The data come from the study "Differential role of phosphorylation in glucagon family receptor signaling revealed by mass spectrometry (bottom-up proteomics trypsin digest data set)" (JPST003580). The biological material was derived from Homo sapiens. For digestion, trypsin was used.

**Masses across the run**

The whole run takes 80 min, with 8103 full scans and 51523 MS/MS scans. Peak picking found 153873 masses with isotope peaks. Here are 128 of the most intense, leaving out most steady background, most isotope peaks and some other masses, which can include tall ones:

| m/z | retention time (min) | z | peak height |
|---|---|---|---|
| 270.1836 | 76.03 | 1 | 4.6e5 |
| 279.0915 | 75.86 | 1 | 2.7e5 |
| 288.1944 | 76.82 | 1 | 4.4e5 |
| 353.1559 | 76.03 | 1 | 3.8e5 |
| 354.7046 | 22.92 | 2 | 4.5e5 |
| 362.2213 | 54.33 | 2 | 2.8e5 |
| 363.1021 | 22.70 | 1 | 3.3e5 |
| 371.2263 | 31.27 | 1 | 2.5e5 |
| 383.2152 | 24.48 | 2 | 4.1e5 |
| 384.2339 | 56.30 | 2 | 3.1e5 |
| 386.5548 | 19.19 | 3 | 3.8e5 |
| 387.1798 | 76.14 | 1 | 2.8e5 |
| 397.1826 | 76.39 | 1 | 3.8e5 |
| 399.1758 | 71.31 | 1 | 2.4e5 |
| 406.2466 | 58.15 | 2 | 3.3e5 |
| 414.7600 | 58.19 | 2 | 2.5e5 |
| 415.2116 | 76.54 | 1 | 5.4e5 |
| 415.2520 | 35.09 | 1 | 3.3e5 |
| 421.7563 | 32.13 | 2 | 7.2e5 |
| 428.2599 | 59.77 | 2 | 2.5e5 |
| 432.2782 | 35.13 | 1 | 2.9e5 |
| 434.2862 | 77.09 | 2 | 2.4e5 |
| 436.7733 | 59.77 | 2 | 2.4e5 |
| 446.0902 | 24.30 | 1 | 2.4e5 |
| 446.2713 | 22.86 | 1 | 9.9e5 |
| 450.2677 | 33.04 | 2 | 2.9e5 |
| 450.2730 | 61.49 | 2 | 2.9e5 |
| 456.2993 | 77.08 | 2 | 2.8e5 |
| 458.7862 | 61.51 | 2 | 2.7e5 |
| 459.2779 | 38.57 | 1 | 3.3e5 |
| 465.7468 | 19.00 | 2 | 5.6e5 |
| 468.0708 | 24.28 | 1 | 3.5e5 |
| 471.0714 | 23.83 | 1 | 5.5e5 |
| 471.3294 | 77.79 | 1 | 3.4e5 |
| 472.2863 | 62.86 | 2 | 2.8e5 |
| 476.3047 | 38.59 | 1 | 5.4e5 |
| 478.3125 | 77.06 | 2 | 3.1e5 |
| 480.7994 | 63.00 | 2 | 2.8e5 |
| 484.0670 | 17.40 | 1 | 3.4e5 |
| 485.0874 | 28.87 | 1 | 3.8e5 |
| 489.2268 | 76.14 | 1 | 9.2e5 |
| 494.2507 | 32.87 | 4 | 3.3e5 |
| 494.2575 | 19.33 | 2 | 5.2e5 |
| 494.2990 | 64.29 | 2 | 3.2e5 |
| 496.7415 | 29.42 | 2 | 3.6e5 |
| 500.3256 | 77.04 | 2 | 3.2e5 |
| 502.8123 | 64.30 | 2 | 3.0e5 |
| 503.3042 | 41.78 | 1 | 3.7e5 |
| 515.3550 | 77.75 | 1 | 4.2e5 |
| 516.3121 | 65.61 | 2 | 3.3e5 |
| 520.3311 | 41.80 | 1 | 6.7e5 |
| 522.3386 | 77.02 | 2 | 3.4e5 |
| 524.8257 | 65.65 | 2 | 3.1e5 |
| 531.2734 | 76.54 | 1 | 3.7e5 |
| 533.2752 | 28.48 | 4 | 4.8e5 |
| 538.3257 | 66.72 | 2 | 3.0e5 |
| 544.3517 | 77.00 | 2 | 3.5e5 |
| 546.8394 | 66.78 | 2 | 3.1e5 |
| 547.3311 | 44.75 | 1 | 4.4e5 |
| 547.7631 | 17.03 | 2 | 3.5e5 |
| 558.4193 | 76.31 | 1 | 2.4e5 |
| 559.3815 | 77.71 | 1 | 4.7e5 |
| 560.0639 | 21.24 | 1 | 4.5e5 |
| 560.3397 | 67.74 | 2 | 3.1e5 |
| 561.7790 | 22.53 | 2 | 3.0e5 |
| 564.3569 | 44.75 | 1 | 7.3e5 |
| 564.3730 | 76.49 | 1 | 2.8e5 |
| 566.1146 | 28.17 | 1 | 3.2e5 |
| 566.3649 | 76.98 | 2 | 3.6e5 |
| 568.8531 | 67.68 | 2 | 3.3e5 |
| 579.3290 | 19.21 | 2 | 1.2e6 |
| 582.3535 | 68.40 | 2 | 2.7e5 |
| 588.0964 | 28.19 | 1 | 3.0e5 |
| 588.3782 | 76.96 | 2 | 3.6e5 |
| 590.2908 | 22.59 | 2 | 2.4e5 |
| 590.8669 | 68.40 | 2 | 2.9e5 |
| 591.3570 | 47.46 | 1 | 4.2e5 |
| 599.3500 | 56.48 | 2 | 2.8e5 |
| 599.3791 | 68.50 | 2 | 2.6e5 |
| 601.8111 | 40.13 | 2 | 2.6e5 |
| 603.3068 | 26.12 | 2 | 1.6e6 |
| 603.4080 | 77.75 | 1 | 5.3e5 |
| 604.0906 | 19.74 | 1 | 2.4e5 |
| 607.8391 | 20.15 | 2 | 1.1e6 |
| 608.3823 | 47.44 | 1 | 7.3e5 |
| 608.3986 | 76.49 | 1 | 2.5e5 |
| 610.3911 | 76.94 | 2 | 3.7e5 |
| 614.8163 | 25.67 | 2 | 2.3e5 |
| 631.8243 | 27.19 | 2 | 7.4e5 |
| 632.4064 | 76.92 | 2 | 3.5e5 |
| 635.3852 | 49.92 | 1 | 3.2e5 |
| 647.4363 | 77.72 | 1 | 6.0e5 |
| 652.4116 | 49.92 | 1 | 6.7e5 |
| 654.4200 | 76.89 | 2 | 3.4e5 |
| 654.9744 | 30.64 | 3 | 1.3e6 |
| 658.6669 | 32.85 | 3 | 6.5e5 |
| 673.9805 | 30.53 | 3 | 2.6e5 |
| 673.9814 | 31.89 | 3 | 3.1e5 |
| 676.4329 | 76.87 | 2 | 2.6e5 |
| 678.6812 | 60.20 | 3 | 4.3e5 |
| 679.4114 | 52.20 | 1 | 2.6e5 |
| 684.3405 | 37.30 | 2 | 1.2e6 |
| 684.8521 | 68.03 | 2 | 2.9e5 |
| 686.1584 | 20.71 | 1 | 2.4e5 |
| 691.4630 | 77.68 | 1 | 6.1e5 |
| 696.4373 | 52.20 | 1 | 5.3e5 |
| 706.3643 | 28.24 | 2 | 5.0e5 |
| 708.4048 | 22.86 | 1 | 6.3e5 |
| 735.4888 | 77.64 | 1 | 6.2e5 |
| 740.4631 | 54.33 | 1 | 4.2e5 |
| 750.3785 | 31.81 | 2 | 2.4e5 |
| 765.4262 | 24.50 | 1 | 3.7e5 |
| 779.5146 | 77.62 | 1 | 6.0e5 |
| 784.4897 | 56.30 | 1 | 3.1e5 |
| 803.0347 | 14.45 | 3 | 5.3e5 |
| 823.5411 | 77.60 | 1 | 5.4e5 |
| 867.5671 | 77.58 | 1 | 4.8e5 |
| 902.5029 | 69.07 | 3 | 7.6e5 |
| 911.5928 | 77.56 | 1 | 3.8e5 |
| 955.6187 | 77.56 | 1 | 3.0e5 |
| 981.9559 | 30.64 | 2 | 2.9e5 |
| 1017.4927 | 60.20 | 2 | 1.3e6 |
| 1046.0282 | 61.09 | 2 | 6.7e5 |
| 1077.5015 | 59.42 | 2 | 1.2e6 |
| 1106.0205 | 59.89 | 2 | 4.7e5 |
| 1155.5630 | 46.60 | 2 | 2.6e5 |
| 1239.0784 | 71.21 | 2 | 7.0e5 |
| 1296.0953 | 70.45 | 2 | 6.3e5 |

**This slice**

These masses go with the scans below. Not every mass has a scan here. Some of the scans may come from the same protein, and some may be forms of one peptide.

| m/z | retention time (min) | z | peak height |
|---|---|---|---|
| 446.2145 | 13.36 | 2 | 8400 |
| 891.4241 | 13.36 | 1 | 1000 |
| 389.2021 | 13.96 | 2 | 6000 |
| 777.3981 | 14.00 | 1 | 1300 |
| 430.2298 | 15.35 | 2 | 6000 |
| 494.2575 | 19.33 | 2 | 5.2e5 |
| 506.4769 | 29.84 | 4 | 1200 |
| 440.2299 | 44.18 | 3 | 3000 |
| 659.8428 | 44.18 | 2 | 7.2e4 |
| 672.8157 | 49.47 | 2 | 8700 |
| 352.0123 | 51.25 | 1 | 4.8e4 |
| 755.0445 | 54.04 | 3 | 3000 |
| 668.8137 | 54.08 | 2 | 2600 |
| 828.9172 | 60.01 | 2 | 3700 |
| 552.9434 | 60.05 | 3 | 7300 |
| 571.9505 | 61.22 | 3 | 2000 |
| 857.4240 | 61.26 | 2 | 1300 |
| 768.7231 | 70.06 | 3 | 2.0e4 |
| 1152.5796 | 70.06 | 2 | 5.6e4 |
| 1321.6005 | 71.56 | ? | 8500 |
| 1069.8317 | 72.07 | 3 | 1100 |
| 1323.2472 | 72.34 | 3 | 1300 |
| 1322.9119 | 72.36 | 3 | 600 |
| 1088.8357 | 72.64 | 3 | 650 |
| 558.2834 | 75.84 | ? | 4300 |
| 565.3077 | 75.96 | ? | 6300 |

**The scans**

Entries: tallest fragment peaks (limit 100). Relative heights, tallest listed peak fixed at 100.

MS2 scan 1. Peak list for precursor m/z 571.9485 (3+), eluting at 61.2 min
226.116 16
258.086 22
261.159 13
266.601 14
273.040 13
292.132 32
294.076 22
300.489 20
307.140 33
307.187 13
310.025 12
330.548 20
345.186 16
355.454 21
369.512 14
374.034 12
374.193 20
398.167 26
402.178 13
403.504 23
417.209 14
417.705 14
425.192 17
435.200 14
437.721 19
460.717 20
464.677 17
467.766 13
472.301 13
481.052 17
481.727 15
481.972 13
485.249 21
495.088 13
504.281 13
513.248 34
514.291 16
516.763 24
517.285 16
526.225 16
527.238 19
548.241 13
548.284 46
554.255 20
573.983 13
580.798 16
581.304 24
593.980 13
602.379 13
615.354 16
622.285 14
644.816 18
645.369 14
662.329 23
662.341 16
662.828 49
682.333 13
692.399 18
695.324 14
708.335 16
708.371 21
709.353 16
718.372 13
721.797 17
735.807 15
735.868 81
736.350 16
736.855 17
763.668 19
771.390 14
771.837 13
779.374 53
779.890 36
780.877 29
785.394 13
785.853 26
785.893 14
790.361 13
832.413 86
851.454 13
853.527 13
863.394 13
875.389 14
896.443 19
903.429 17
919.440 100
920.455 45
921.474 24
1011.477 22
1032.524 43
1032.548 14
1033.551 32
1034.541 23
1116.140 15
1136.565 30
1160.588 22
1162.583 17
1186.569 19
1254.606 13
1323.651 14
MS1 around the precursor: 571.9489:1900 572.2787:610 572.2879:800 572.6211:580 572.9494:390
Marked peaks: 226.12 = b2-H2O | 307.14 = y2 | 398.17 = internal SFY | 402.18 = internal LQC[+57.0215] | 435.20 = y3 | 485.25 = internal LSHF | 516.76 = y8^2+ | 526.23 = internal SFYQ | 548.28 = y4 | 554.26 = b4 | 580.80 = y9^2+ | 662.33 = y10^2+ | 735.87 = y11^2+ | 779.37 = y12^2+ | 832.41 = y6 | 919.44 = y7 | 1032.52 = y8 | 1160.59 = y9 | 1323.65 = y10
Peptide call: [+57.0215]-VSFYQLSHFLQC[+57.0215]K
Probability correct: 85%
Not ruled out: none of these (15%)

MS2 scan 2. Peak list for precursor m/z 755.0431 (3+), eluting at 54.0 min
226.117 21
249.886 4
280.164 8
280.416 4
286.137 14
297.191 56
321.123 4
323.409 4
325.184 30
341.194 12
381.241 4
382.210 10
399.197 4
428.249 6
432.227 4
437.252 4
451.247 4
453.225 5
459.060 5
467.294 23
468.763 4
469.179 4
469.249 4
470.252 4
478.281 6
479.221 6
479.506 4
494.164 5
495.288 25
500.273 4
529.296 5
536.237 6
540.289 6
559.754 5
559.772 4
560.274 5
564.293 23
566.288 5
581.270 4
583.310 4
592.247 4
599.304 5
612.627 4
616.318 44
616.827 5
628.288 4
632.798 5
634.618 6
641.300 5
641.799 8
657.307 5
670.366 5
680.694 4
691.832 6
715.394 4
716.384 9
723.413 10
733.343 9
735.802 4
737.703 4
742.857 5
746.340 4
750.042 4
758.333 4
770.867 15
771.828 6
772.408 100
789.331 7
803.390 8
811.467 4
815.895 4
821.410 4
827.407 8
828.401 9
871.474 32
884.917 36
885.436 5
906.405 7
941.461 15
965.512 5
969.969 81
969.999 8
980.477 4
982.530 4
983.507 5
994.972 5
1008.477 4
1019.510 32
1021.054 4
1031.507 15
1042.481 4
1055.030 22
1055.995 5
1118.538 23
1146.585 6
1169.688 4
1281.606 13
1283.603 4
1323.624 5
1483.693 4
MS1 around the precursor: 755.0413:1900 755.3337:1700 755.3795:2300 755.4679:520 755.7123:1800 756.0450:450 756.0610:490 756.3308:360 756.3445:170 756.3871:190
Marked peaks: 226.12 = b3 | 286.14 = internal GID | 297.19 = a4 | 325.18 = b4 | 341.19 = y3 | 382.21 = b5 | 467.29 = a6 | 469.25 = y4 | 495.29 = b6 | 559.77 = y10^2+ | 560.27 = y10^2+ M+1 | 599.30 = y5-NH3 | 616.32 = y5 | 632.80 = y11-NH3^2+ | 641.30 = y11^2+ | 641.80 = y11^2+ M+1 | 691.83 = y12^2+ | 715.39 = y6 | 723.41 = b8 | 733.34 = y13-H2O^2+ | 770.87 = y14^2+ | 772.41 = y7 | 827.41 = y15^2+ | 871.47 = y8 | 884.92 = y16^2+ | 941.46 = y17^2+ | 969.97 = y18^2+ | 982.53 = b11 | 1019.51 = y19^2+ | 1031.51 = y9 | 1055.03 = y20^2+ | 1118.54 = y10 | 1281.61 = y11 | 1483.69 = y13
Peptide call: GPAVGIDLGTTYSC[+57.0215]VGVFQHGK
Probability correct: 99%
Not ruled out: -

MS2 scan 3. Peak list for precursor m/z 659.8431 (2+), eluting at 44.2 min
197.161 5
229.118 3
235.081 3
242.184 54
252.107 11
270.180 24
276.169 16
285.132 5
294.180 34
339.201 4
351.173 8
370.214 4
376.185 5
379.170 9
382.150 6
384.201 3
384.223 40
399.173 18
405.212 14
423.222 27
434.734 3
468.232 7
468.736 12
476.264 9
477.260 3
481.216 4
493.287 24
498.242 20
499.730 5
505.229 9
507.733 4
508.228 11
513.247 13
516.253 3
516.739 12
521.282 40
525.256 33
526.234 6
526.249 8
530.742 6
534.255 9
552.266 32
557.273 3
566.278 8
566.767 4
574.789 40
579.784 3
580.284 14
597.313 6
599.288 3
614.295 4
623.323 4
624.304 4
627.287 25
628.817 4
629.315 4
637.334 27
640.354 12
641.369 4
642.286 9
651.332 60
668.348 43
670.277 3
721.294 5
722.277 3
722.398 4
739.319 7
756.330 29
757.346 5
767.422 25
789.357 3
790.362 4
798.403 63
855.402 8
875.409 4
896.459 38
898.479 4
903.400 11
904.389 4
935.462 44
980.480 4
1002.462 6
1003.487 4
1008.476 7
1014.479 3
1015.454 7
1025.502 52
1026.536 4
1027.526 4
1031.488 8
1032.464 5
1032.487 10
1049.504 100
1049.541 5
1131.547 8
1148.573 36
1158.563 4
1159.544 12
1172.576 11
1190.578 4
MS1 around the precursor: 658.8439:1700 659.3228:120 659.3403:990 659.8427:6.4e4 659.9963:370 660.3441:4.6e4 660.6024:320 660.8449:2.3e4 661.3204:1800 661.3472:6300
Marked peaks: 229.12 = internal VE | 242.18 = a2 | 252.11 = internal NH | 270.18 = b2 | 276.17 = y2-H2O | 285.13 = internal HF | 294.18 = y2 | 376.19 = internal FVE | 384.20 = internal HFV | 384.22 = b3 | 399.17 = internal NHF | 405.21 = y3-H2O | 423.22 = y3 | 468.23 = y7^2+ | 493.29 = a4 | 498.24 = internal VNHF | 505.23 = internal FVEE | 513.25 = b8^2+ | 516.25 = y8-H2O^2+ | 516.74 = y8-NH3^2+ | 521.28 = b4 | 525.26 = y8^2+ | 534.26 = y4-H2O | 552.27 = y4 | 566.28 = y9-NH3^2+ | 574.79 = y9^2+ | 640.35 = a5 | 651.33 = y5 | 668.35 = b5 | 767.42 = b6 | 798.40 = y6 | 896.46 = b7 | 935.46 = y7 | 1008.48 = b8-NH3 | 1025.50 = b8 | 1031.49 = y8-H2O | 1032.49 = y8-NH3 | 1049.50 = y8 | 1131.55 = y9-NH3 | 1148.57 = y9 | 1172.58 = b9
Peptide call: [+57.0215]-LVNHFVEEFK
Probability correct: 90%
Not ruled out: -

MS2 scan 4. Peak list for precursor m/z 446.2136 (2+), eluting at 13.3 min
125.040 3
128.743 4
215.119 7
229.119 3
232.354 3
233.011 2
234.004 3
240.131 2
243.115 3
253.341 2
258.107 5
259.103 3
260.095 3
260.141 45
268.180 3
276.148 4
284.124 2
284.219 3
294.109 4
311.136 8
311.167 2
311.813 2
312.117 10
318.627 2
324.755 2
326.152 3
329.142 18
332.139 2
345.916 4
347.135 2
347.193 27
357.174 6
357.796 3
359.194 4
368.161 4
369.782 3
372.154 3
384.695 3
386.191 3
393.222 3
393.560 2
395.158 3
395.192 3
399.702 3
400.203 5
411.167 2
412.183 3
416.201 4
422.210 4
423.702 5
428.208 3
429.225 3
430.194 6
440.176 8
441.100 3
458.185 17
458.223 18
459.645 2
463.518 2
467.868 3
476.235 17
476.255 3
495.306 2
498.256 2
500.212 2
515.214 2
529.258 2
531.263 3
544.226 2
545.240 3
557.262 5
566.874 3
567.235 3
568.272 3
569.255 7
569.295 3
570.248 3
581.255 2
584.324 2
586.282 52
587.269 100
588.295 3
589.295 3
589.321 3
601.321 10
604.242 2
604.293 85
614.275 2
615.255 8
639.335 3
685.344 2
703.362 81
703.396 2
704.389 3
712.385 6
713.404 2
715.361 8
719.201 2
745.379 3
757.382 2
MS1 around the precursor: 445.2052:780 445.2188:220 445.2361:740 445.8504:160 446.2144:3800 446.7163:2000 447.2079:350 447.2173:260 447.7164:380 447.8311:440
Marked peaks: 258.11 = internal QE | 260.14 = a2 | 347.19 = y3 | 357.17 = internal VQE | 416.20 = b3 | 458.19 = internal QEAE | 458.22 = y4-H2O | 476.24 = y4 | 545.24 = b4 | 586.28 = y5-H2O | 587.27 = y5-NH3 | 604.29 = y5 | 703.36 = y6
Peptide call: [+57.0215]-MVQEAEK
Probability correct: 90%
Not ruled out: -

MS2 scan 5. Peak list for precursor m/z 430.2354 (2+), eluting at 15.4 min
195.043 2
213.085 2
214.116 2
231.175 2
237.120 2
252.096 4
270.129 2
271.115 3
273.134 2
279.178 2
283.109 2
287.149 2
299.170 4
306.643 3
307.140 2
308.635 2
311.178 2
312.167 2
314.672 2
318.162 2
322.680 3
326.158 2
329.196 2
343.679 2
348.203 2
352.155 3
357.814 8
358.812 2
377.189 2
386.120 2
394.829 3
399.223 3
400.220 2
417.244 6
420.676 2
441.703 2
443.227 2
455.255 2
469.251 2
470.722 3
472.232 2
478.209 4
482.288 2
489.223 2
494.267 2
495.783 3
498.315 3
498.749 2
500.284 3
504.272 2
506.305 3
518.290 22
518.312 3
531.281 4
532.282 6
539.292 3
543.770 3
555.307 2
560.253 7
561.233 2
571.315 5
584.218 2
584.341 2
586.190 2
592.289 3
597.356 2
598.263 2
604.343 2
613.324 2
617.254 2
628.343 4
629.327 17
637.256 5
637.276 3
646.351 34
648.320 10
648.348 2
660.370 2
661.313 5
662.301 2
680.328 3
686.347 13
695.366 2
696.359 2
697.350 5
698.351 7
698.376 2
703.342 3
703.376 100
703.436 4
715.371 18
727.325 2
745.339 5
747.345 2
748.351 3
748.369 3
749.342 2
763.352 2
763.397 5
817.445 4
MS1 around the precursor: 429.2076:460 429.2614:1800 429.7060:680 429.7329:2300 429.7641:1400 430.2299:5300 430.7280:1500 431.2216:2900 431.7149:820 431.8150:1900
Marked peaks: 214.12 = b2 | 314.67 = y5-H2O^2+ | 343.68 = y6-NH3^2+ | 400.22 = y3-NH3 | 417.24 = y3 | 443.23 = b4 | 500.28 = y4-H2O | 518.29 = y4 | 539.29 = b5-NH3 | 628.34 = y5-H2O | 629.33 = y5-NH3 | 646.35 = y5 | 686.35 = y6-NH3 | 703.38 = y6
Peptide call: [+57.0215]-VGQTIER
Probability correct: 85%
Not ruled out: none of these (15%)

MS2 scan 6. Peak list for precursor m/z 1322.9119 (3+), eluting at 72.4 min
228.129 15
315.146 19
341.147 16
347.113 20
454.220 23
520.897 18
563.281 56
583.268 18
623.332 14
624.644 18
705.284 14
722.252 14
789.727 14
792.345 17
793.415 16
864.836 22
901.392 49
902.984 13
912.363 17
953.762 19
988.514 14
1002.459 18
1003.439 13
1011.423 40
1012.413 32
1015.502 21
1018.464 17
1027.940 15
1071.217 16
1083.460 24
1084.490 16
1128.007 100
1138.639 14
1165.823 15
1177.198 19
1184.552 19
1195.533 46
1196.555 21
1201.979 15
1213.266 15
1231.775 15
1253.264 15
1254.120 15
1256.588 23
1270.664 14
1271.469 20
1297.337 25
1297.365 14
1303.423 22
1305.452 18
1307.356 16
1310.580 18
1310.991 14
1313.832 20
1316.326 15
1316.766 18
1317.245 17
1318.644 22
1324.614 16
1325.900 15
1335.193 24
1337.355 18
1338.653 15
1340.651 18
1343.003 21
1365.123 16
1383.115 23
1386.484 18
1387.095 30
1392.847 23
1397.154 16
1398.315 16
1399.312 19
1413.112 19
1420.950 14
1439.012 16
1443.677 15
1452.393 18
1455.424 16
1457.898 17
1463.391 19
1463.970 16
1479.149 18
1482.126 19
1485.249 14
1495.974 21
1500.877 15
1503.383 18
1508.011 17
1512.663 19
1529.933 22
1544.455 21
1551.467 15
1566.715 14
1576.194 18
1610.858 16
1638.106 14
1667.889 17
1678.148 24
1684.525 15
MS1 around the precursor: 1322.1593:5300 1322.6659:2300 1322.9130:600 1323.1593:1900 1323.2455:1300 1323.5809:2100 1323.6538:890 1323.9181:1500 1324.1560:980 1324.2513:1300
Marked peaks: 341.15 = internal PNE | 347.11 = b2 | 563.28 = y5 | 722.25 = b5-H2O | 901.39 = y14^2+ | 912.36 = b7 | 1002.46 = y8 | 1011.42 = b8 | 1128.01 = y18^2+ | 1184.55 = y19^2+ | 1195.53 = b10 | 1310.58 = b11 | 1317.25 = precursor-NH3^3+
Peptide call: C[+57.0215]WTYETAVALDC[+57.0215]EIPNELPYNDYFEYFGPDFK
Probability correct: 90%
Not ruled out: -

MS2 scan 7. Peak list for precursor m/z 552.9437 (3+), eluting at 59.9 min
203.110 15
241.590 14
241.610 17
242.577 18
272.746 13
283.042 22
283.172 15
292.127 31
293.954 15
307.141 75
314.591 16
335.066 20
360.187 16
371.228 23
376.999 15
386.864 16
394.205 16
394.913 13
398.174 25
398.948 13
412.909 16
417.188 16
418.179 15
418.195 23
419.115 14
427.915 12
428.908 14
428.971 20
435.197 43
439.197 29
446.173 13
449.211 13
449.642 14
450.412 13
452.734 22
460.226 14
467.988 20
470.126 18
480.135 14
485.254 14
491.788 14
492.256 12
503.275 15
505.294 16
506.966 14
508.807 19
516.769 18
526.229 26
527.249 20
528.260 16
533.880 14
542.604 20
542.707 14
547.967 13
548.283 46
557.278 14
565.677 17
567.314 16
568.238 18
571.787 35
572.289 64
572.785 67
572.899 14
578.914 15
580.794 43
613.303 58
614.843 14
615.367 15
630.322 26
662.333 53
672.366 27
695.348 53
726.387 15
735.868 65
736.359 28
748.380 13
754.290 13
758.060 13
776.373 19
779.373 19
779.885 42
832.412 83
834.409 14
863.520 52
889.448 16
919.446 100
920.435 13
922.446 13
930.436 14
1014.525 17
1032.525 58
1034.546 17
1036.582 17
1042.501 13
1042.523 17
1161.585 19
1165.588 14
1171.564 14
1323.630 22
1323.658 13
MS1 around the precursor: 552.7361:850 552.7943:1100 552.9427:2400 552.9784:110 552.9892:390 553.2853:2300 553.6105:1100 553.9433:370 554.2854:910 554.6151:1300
Compared with scan 1, this peptide measures about 57.01 Da lighter. The peaks in common include that scan's y7, y8, y8^2+, y9^2+, y10, y10^2+, y11^2+ and y12^2+.
Marked peaks: 307.14 = y2 | 417.19 = y3-H2O | 418.18 = y3-NH3 | 435.20 = y3 | 439.20 = internal FYQ | 460.23 = y7^2+ | 516.77 = y8^2+ | 526.23 = internal SFYQ | 548.28 = y4 | 571.79 = y9-H2O^2+ | 572.29 = y9-NH3^2+ | 580.79 = y9^2+ | 662.33 = y10^2+ | 695.35 = y5 | 735.87 = y11^2+ | 779.37 = y12^2+ | 832.41 = y6 | 919.45 = y7 | 1014.53 = y8-H2O | 1032.53 = y8 | 1323.66 = y10
Peptide call: VSFYQLSHFLQC[+57.0215]K
Probability correct: 99%
Not ruled out: -

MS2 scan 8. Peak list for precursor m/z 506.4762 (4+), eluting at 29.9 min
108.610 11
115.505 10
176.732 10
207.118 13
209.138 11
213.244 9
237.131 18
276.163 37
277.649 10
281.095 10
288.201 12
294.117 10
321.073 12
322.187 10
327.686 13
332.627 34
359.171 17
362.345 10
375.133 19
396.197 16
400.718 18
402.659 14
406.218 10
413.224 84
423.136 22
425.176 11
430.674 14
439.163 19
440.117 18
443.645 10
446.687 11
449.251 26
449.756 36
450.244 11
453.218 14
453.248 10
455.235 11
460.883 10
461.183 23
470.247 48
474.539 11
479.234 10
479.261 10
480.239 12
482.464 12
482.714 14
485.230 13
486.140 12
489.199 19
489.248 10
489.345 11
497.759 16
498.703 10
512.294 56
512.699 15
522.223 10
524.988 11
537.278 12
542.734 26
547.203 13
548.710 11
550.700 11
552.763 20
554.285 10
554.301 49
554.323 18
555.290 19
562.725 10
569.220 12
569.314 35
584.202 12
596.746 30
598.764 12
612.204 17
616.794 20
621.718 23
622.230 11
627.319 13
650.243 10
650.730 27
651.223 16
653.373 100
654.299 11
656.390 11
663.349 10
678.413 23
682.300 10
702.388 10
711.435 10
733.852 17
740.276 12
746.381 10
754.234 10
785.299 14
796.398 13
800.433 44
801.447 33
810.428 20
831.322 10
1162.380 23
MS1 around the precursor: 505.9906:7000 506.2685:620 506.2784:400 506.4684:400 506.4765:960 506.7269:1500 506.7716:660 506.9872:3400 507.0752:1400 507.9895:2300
Marked peaks: 209.14 = a2 | 237.13 = b2 | 276.16 = y2 | 453.22 = y3-NH3 | 470.25 = y3 | 479.23 = y7^2+ | 552.76 = y8^2+ | 569.31 = y4 | 616.79 = y10^2+ | 733.85 = y12^2+
Peptide call: VHC[+57.0215]C[+57.0215]PHGAFC[+57.0215]DLVH[+57.0215]TR
Probability correct: 50%
Not ruled out: VHC[+57.0215]C[+57.0215]PHGAFC[+57.0215]D[+57.0215]LVHTR (25%); none of these (25%)
These differ only in where the modification sits.

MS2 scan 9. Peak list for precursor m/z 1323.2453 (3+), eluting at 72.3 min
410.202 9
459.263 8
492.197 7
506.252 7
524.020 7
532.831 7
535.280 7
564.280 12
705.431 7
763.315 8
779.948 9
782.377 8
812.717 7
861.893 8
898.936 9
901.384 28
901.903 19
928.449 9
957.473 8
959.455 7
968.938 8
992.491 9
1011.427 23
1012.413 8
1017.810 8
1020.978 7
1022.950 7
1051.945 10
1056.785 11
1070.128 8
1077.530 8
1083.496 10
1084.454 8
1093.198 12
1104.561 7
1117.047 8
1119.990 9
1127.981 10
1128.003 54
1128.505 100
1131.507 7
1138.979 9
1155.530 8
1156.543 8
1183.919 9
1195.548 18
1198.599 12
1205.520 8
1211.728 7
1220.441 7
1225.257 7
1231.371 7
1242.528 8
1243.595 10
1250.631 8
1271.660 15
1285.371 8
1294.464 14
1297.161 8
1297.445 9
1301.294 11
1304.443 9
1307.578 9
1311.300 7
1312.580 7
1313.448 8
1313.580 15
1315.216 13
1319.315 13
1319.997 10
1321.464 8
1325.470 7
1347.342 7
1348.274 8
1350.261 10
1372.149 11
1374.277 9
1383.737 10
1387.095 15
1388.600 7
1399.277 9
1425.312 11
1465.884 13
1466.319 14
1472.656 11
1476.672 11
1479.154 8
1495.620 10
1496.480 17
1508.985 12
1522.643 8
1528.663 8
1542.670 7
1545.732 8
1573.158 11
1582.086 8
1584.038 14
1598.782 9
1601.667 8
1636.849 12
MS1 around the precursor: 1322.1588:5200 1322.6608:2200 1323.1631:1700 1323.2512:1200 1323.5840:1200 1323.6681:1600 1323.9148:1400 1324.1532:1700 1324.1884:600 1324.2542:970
Marked peaks: no assignments
Peptide call: no peptide assigned

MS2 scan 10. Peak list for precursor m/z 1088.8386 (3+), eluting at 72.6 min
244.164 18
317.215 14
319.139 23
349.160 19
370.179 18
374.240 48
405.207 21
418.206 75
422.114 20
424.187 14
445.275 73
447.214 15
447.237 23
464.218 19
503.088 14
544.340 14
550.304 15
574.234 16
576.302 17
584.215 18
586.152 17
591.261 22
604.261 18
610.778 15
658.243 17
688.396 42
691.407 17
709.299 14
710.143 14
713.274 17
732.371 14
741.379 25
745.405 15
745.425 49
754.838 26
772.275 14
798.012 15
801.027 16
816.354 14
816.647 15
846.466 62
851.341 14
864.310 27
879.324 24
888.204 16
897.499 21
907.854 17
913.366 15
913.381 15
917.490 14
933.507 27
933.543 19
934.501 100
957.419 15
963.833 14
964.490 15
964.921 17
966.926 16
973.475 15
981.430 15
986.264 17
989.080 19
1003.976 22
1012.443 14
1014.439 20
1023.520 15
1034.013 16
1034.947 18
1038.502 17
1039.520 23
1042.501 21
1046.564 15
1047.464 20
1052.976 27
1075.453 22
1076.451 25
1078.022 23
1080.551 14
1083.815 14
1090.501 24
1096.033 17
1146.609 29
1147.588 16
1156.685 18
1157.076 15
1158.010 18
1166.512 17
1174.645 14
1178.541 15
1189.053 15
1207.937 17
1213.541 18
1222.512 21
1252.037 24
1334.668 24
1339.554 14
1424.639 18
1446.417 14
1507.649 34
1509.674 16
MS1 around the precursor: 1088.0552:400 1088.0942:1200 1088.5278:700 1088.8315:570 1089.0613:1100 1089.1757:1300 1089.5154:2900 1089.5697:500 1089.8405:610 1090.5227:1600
Marked peaks: 317.22 = y3 | 319.14 = b2 | 374.24 = y4 | 418.21 = b3 | 424.19 = internal FEF | 445.28 = y5 | 544.34 = y6 | 584.22 = internal FEFC[+57.0215] | 604.26 = b5 | 688.40 = y8 | 732.37 = y15-H2O^2+ | 741.38 = y15^2+ | 745.43 = y9 | 846.47 = y10 | 879.32 = b7 | 933.51 = y11 | 964.49 = y19^2+ | 1046.56 = y12 | 1075.45 = b9 | 1076.45 = b9 M+1 | 1174.65 = y13 | 1222.51 = b10 | 1334.67 = y14 | 1507.65 = b13
Peptide call: [+57.0215]-FNVGEDC[+57.0215]PVFDGLFEFC[+57.0215]QLSTGGSVAGAVK
Probability correct: 75%
Not ruled out: none of these (25%)

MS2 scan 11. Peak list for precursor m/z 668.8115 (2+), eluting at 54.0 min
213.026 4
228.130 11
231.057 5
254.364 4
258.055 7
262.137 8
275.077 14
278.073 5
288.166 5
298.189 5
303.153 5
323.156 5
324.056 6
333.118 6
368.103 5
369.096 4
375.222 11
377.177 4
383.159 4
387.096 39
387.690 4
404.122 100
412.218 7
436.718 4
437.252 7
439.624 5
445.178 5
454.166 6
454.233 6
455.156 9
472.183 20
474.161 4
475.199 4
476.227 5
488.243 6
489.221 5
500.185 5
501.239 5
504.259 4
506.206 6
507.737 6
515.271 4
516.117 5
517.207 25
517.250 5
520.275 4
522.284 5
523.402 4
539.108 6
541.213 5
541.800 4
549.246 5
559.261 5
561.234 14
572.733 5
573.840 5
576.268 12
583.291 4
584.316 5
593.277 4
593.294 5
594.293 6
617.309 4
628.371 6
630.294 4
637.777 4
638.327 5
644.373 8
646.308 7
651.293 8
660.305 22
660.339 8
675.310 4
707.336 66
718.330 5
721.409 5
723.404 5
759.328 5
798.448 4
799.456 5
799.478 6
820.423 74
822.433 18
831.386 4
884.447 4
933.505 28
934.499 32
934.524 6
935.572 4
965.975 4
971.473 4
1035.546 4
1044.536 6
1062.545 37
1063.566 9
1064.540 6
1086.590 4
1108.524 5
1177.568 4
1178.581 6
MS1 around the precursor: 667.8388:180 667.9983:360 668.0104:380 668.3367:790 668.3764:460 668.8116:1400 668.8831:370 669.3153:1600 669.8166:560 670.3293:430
Marked peaks: 258.06 = b2-NH3 | 262.14 = y2 | 275.08 = b2 | 333.12 = internal NW[+31.9898] | 375.22 = y3 | 387.10 = b3-NH3 | 404.12 = b3 | 500.19 = b4-NH3 | 517.21 = b4 | 561.23 = internal NW[+31.9898]LD | 576.27 = y4-NH3 | 593.29 = y4 | 630.29 = b5 | 660.31 = precursor-NH3^2+ | 707.34 = y5 | 820.42 = y6 | 933.51 = y7 | 1044.54 = y8-H2O | 1062.55 = y8
Peptide call: C[+57.0215]NEIINW[+31.9898]LDK
Probability correct: 90%
Not ruled out: -

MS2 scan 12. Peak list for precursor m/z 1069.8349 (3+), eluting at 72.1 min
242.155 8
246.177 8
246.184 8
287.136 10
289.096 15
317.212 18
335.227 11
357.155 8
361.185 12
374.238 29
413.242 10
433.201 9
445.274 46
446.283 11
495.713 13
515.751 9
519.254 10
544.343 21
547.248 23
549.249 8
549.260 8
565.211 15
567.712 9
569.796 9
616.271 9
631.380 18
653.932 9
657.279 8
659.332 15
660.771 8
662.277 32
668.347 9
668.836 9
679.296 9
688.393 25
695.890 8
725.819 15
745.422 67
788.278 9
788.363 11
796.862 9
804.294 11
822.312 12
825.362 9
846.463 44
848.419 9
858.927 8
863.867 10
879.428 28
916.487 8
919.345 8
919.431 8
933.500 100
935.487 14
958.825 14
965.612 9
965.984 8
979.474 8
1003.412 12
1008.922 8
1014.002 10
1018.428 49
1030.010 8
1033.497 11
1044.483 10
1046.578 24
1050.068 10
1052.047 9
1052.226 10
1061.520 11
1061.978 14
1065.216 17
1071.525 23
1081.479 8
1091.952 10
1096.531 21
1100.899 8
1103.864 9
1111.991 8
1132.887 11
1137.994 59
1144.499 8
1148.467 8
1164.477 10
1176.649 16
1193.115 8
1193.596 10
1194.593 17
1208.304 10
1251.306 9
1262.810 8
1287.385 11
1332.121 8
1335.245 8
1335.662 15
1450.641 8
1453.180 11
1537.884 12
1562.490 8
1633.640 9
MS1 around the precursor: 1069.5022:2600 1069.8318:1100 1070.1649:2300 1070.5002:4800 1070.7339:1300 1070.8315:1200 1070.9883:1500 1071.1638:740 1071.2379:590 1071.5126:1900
Marked peaks: 246.18 = y2 | 289.10 = internal C[+57.0215]Q | 361.19 = b3 | 374.24 = y4 | 445.27 = y5 | 519.25 = a5 | 544.34 = y6 | 547.25 = b5 | 549.25 = internal FC[+57.0215]QL | 631.38 = y7 | 659.33 = y14-NH3^2+ | 662.28 = b6 | 688.39 = y8 | 745.42 = y9 | 804.29 = b7-H2O | 822.31 = b7 | 846.46 = y10 | 879.43 = y17^2+ | 916.49 = y11-NH3 | 919.35 = b8 | 933.50 = y11 | 1018.43 = b9 | 1046.58 = y12 | 1148.47 = b10-NH3 | 1193.60 = y23^2+ | 1450.64 = b13
Peptide call: FNVGEDC[+57.0215]PVFDGLFEFC[+57.0215]QLSTGGSVAGAVK
Probability correct: 99%
Not ruled out: -

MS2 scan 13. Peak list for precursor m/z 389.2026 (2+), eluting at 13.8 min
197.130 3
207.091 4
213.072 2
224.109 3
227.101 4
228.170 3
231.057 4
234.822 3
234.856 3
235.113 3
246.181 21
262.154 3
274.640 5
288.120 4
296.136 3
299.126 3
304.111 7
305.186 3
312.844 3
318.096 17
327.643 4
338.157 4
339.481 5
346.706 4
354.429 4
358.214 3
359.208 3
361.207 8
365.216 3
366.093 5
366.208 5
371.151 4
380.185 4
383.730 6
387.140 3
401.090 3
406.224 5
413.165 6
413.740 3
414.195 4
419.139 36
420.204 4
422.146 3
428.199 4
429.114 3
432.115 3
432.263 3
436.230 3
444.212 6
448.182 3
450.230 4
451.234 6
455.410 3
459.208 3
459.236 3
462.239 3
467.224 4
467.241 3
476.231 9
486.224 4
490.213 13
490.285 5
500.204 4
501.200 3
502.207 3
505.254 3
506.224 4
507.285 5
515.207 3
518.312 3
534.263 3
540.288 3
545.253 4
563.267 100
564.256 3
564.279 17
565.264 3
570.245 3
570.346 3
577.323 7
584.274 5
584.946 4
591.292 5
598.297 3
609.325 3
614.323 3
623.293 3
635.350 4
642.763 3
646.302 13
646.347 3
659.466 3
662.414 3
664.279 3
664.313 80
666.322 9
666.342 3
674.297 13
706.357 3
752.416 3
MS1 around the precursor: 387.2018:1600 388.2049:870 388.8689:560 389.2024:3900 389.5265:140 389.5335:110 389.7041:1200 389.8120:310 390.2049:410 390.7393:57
Marked peaks: 197.13 = b2-H2O | 228.17 = y2-H2O | 246.18 = y2 | 304.11 = internal TSD | 361.21 = y3 | 419.14 = internal TSDD | 459.21 = y4-NH3 | 476.23 = y4 | 545.25 = y5-H2O | 563.27 = y5 | 646.30 = y6-H2O | 664.31 = y6
Peptide call: LTSDDVK
Probability correct: 90%
Not ruled out: -

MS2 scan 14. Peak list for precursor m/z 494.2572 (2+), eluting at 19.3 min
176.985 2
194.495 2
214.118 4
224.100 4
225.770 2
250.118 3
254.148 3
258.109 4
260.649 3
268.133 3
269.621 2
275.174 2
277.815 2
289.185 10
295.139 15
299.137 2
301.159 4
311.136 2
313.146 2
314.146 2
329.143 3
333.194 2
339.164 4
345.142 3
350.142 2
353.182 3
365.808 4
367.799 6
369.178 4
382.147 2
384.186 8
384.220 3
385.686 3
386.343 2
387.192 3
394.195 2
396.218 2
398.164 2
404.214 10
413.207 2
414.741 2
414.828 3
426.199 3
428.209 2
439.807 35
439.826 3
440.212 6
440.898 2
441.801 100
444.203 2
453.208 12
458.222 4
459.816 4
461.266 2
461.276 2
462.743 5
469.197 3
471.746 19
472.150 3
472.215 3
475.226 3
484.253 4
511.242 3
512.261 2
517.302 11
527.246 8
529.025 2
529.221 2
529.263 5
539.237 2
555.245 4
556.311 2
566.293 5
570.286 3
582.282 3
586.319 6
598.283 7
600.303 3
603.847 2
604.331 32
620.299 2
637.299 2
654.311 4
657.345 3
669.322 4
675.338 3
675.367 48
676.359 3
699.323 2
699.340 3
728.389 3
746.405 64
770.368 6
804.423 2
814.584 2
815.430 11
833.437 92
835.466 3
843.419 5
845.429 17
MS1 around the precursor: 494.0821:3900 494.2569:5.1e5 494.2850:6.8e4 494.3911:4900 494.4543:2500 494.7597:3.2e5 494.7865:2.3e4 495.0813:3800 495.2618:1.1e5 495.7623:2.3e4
Marked peaks: no assignments
Peptide call: unassigned

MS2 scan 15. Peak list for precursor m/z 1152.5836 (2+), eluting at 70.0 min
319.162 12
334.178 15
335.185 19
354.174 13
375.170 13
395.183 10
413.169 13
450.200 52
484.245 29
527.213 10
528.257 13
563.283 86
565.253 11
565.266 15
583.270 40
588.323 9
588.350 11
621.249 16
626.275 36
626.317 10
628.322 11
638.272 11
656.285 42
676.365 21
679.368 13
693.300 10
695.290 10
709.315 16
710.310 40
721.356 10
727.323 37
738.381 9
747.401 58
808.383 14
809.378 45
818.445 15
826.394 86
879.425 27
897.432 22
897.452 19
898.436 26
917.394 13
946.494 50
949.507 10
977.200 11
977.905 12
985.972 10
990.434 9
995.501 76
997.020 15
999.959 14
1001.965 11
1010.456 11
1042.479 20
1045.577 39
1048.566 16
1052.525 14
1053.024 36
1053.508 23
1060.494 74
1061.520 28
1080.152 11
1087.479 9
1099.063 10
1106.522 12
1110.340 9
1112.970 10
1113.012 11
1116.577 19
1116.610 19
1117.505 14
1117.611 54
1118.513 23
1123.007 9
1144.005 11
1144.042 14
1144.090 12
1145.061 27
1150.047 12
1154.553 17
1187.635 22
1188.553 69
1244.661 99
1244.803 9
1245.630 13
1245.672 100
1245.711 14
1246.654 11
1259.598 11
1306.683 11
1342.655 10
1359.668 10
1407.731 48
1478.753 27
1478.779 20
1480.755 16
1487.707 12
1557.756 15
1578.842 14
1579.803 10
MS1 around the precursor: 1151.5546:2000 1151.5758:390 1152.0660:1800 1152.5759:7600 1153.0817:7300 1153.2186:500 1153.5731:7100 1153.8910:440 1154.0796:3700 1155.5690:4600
Marked peaks: 319.16 = y3 | 334.18 = internal VAY | 413.17 = internal PDEA | 450.20 = y4 | 563.28 = y5 | 583.27 = internal PDEAVA | 638.27 = b6-H2O | 656.29 = b6 | 676.37 = y6 | 709.32 = b7-H2O | 710.31 = b7-NH3 | 727.32 = b7 | 747.40 = y7 | 808.38 = b8-H2O | 809.38 = b8-NH3 | 818.45 = y8 | 826.39 = b8 | 879.43 = b9-H2O | 897.43 = b9 | 946.49 = y9 | 995.50 = y20^2+ | 1042.48 = b10-H2O | 1045.58 = y10 | 1052.53 = y21^2+ | 1060.49 = b10 | 1116.61 = y11 | 1117.51 = b11 | 1187.64 = y12 | 1188.55 = b12 | 1244.66 = y13 | 1245.67 = y13 M+1 | 1259.60 = b13 | 1407.73 = y14 | 1478.78 = y15 | 1557.76 = b16
Peptide call: SINPDEAVAYGAAVQAAILMGDK
Probability correct: 99%
Not ruled out: -

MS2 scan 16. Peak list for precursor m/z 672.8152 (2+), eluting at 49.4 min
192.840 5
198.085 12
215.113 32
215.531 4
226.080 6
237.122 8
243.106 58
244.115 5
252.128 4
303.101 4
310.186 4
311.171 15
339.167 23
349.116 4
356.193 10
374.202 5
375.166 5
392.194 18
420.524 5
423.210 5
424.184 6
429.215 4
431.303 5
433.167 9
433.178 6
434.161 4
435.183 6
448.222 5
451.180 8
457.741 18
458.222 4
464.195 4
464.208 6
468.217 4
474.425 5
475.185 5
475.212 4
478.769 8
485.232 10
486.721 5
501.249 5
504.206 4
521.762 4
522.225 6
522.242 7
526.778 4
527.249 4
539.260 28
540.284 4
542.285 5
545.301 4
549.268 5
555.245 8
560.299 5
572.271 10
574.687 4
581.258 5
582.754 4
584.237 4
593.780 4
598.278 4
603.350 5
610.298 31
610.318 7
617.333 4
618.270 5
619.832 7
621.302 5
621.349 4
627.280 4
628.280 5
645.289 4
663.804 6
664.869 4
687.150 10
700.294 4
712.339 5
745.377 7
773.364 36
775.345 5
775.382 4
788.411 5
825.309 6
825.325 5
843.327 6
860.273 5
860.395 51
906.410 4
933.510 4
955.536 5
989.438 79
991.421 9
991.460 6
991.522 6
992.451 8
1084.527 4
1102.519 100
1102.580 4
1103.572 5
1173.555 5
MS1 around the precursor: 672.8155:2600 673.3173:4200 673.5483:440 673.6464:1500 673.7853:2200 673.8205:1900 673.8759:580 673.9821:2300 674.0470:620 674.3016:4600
Marked peaks: 215.11 = a2 | 226.08 = b2-NH3 | 243.11 = b2 | 339.17 = b3-NH3 | 356.19 = b3 | 375.17 = y3-NH3 | 392.19 = y3 | 451.18 = internal ESYA | 464.20 = internal AFNM | 485.23 = b4 | 522.24 = y4-NH3 | 539.26 = y4 | 555.25 = b5-NH3 | 572.27 = b5 | 610.30 = y5 | 663.80 = precursor-H2O^2+ | 773.36 = y6 | 860.40 = y7 | 989.44 = y8 | 1102.52 = y9 | 1173.56 = y10
Peptide call: [+57.0215]-NALESYAFNMK
Probability correct: 80%
Not ruled out: none of these (20%)

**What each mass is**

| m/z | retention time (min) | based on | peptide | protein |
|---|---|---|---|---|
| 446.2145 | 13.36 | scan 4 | [+57.0215]-MVQEAEK | HSPA1A (or a close relative) |
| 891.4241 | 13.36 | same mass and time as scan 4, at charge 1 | [+57.0215]-MVQEAEK | HSPA1A (or a close relative) |
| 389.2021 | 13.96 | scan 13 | LTSDDVK | RPS13 (or a close relative) |
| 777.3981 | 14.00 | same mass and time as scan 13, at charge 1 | LTSDDVK | RPS13 (or a close relative) |
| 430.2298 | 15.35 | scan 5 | [+57.0215]-VGQTIER | HNRNPM |
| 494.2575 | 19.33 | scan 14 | unknown | - |
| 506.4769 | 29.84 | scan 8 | VHC[+57.0215]C[+57.0215]PHGAFC[+57.0215]DLVH[+57.0215]TR (uncertain) | GRN, if the peptide is right |
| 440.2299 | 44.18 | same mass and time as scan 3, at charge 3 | [+57.0215]-LVNHFVEEFK | HSPA1A |
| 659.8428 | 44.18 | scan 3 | [+57.0215]-LVNHFVEEFK | HSPA1A |
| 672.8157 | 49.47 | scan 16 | [+57.0215]-NALESYAFNMK (uncertain) | HSPA1A (or a close relative), if the peptide is right |
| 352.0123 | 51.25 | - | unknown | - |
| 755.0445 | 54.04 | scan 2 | GPAVGIDLGTTYSC[+57.0215]VGVFQHGK | HSPA8 |
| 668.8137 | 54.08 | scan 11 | C[+57.0215]NEIINW[+31.9898]LDK | HSPA8 |
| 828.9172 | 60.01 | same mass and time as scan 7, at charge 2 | VSFYQLSHFLQC[+57.0215]K | ATP2A2 |
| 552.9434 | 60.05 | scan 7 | VSFYQLSHFLQC[+57.0215]K | ATP2A2 |
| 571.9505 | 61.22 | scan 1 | [+57.0215]-VSFYQLSHFLQC[+57.0215]K | ATP2A2 |
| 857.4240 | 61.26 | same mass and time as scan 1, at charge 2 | [+57.0215]-VSFYQLSHFLQC[+57.0215]K | ATP2A2 |
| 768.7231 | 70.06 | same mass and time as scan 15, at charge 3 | SINPDEAVAYGAAVQAAILMGDK | HSPA1A (or a close relative) |
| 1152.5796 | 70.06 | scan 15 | SINPDEAVAYGAAVQAAILMGDK | HSPA1A (or a close relative) |
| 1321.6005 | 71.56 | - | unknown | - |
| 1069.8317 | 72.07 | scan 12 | FNVGEDC[+57.0215]PVFDGLFEFC[+57.0215]QLSTGGSVAGAVK | HDAC2 |
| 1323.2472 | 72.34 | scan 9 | unknown | - |
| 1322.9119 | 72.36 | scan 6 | C[+57.0215]WTYETAVALDC[+57.0215]EIPNELPYNDYFEYFGPDFK | HDAC2 |
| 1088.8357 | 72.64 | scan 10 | [+57.0215]-FNVGEDC[+57.0215]PVFDGLFEFC[+57.0215]QLSTGGSVAGAVK (uncertain) | HDAC2, if the peptide is right |
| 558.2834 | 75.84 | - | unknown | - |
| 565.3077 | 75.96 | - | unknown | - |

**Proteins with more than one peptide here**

- Scans 2 and 11: 2 peptides of Heat shock cognate 71 kDa protein (HSPA8, P11142). These scans cover residues 4-25 and 574-583 of its 646 residues.
- Scans 3, 4 and 15: 3 peptides of Heat shock 70 kDa protein 1A (HSPA1A, P0DMV8). These scans cover residues 237-246, 362-384 and 518-524 of its 641 residues. 2 of the peptides could also come from a close relative. Scan 16 may belong here too.
- Scans 6 and 12: 2 peptides of Histone deacetylase 2 (HDAC2, Q92769). These scans cover residues 95-124 and 312-343 of its 488 residues. Scan 10 may belong here too.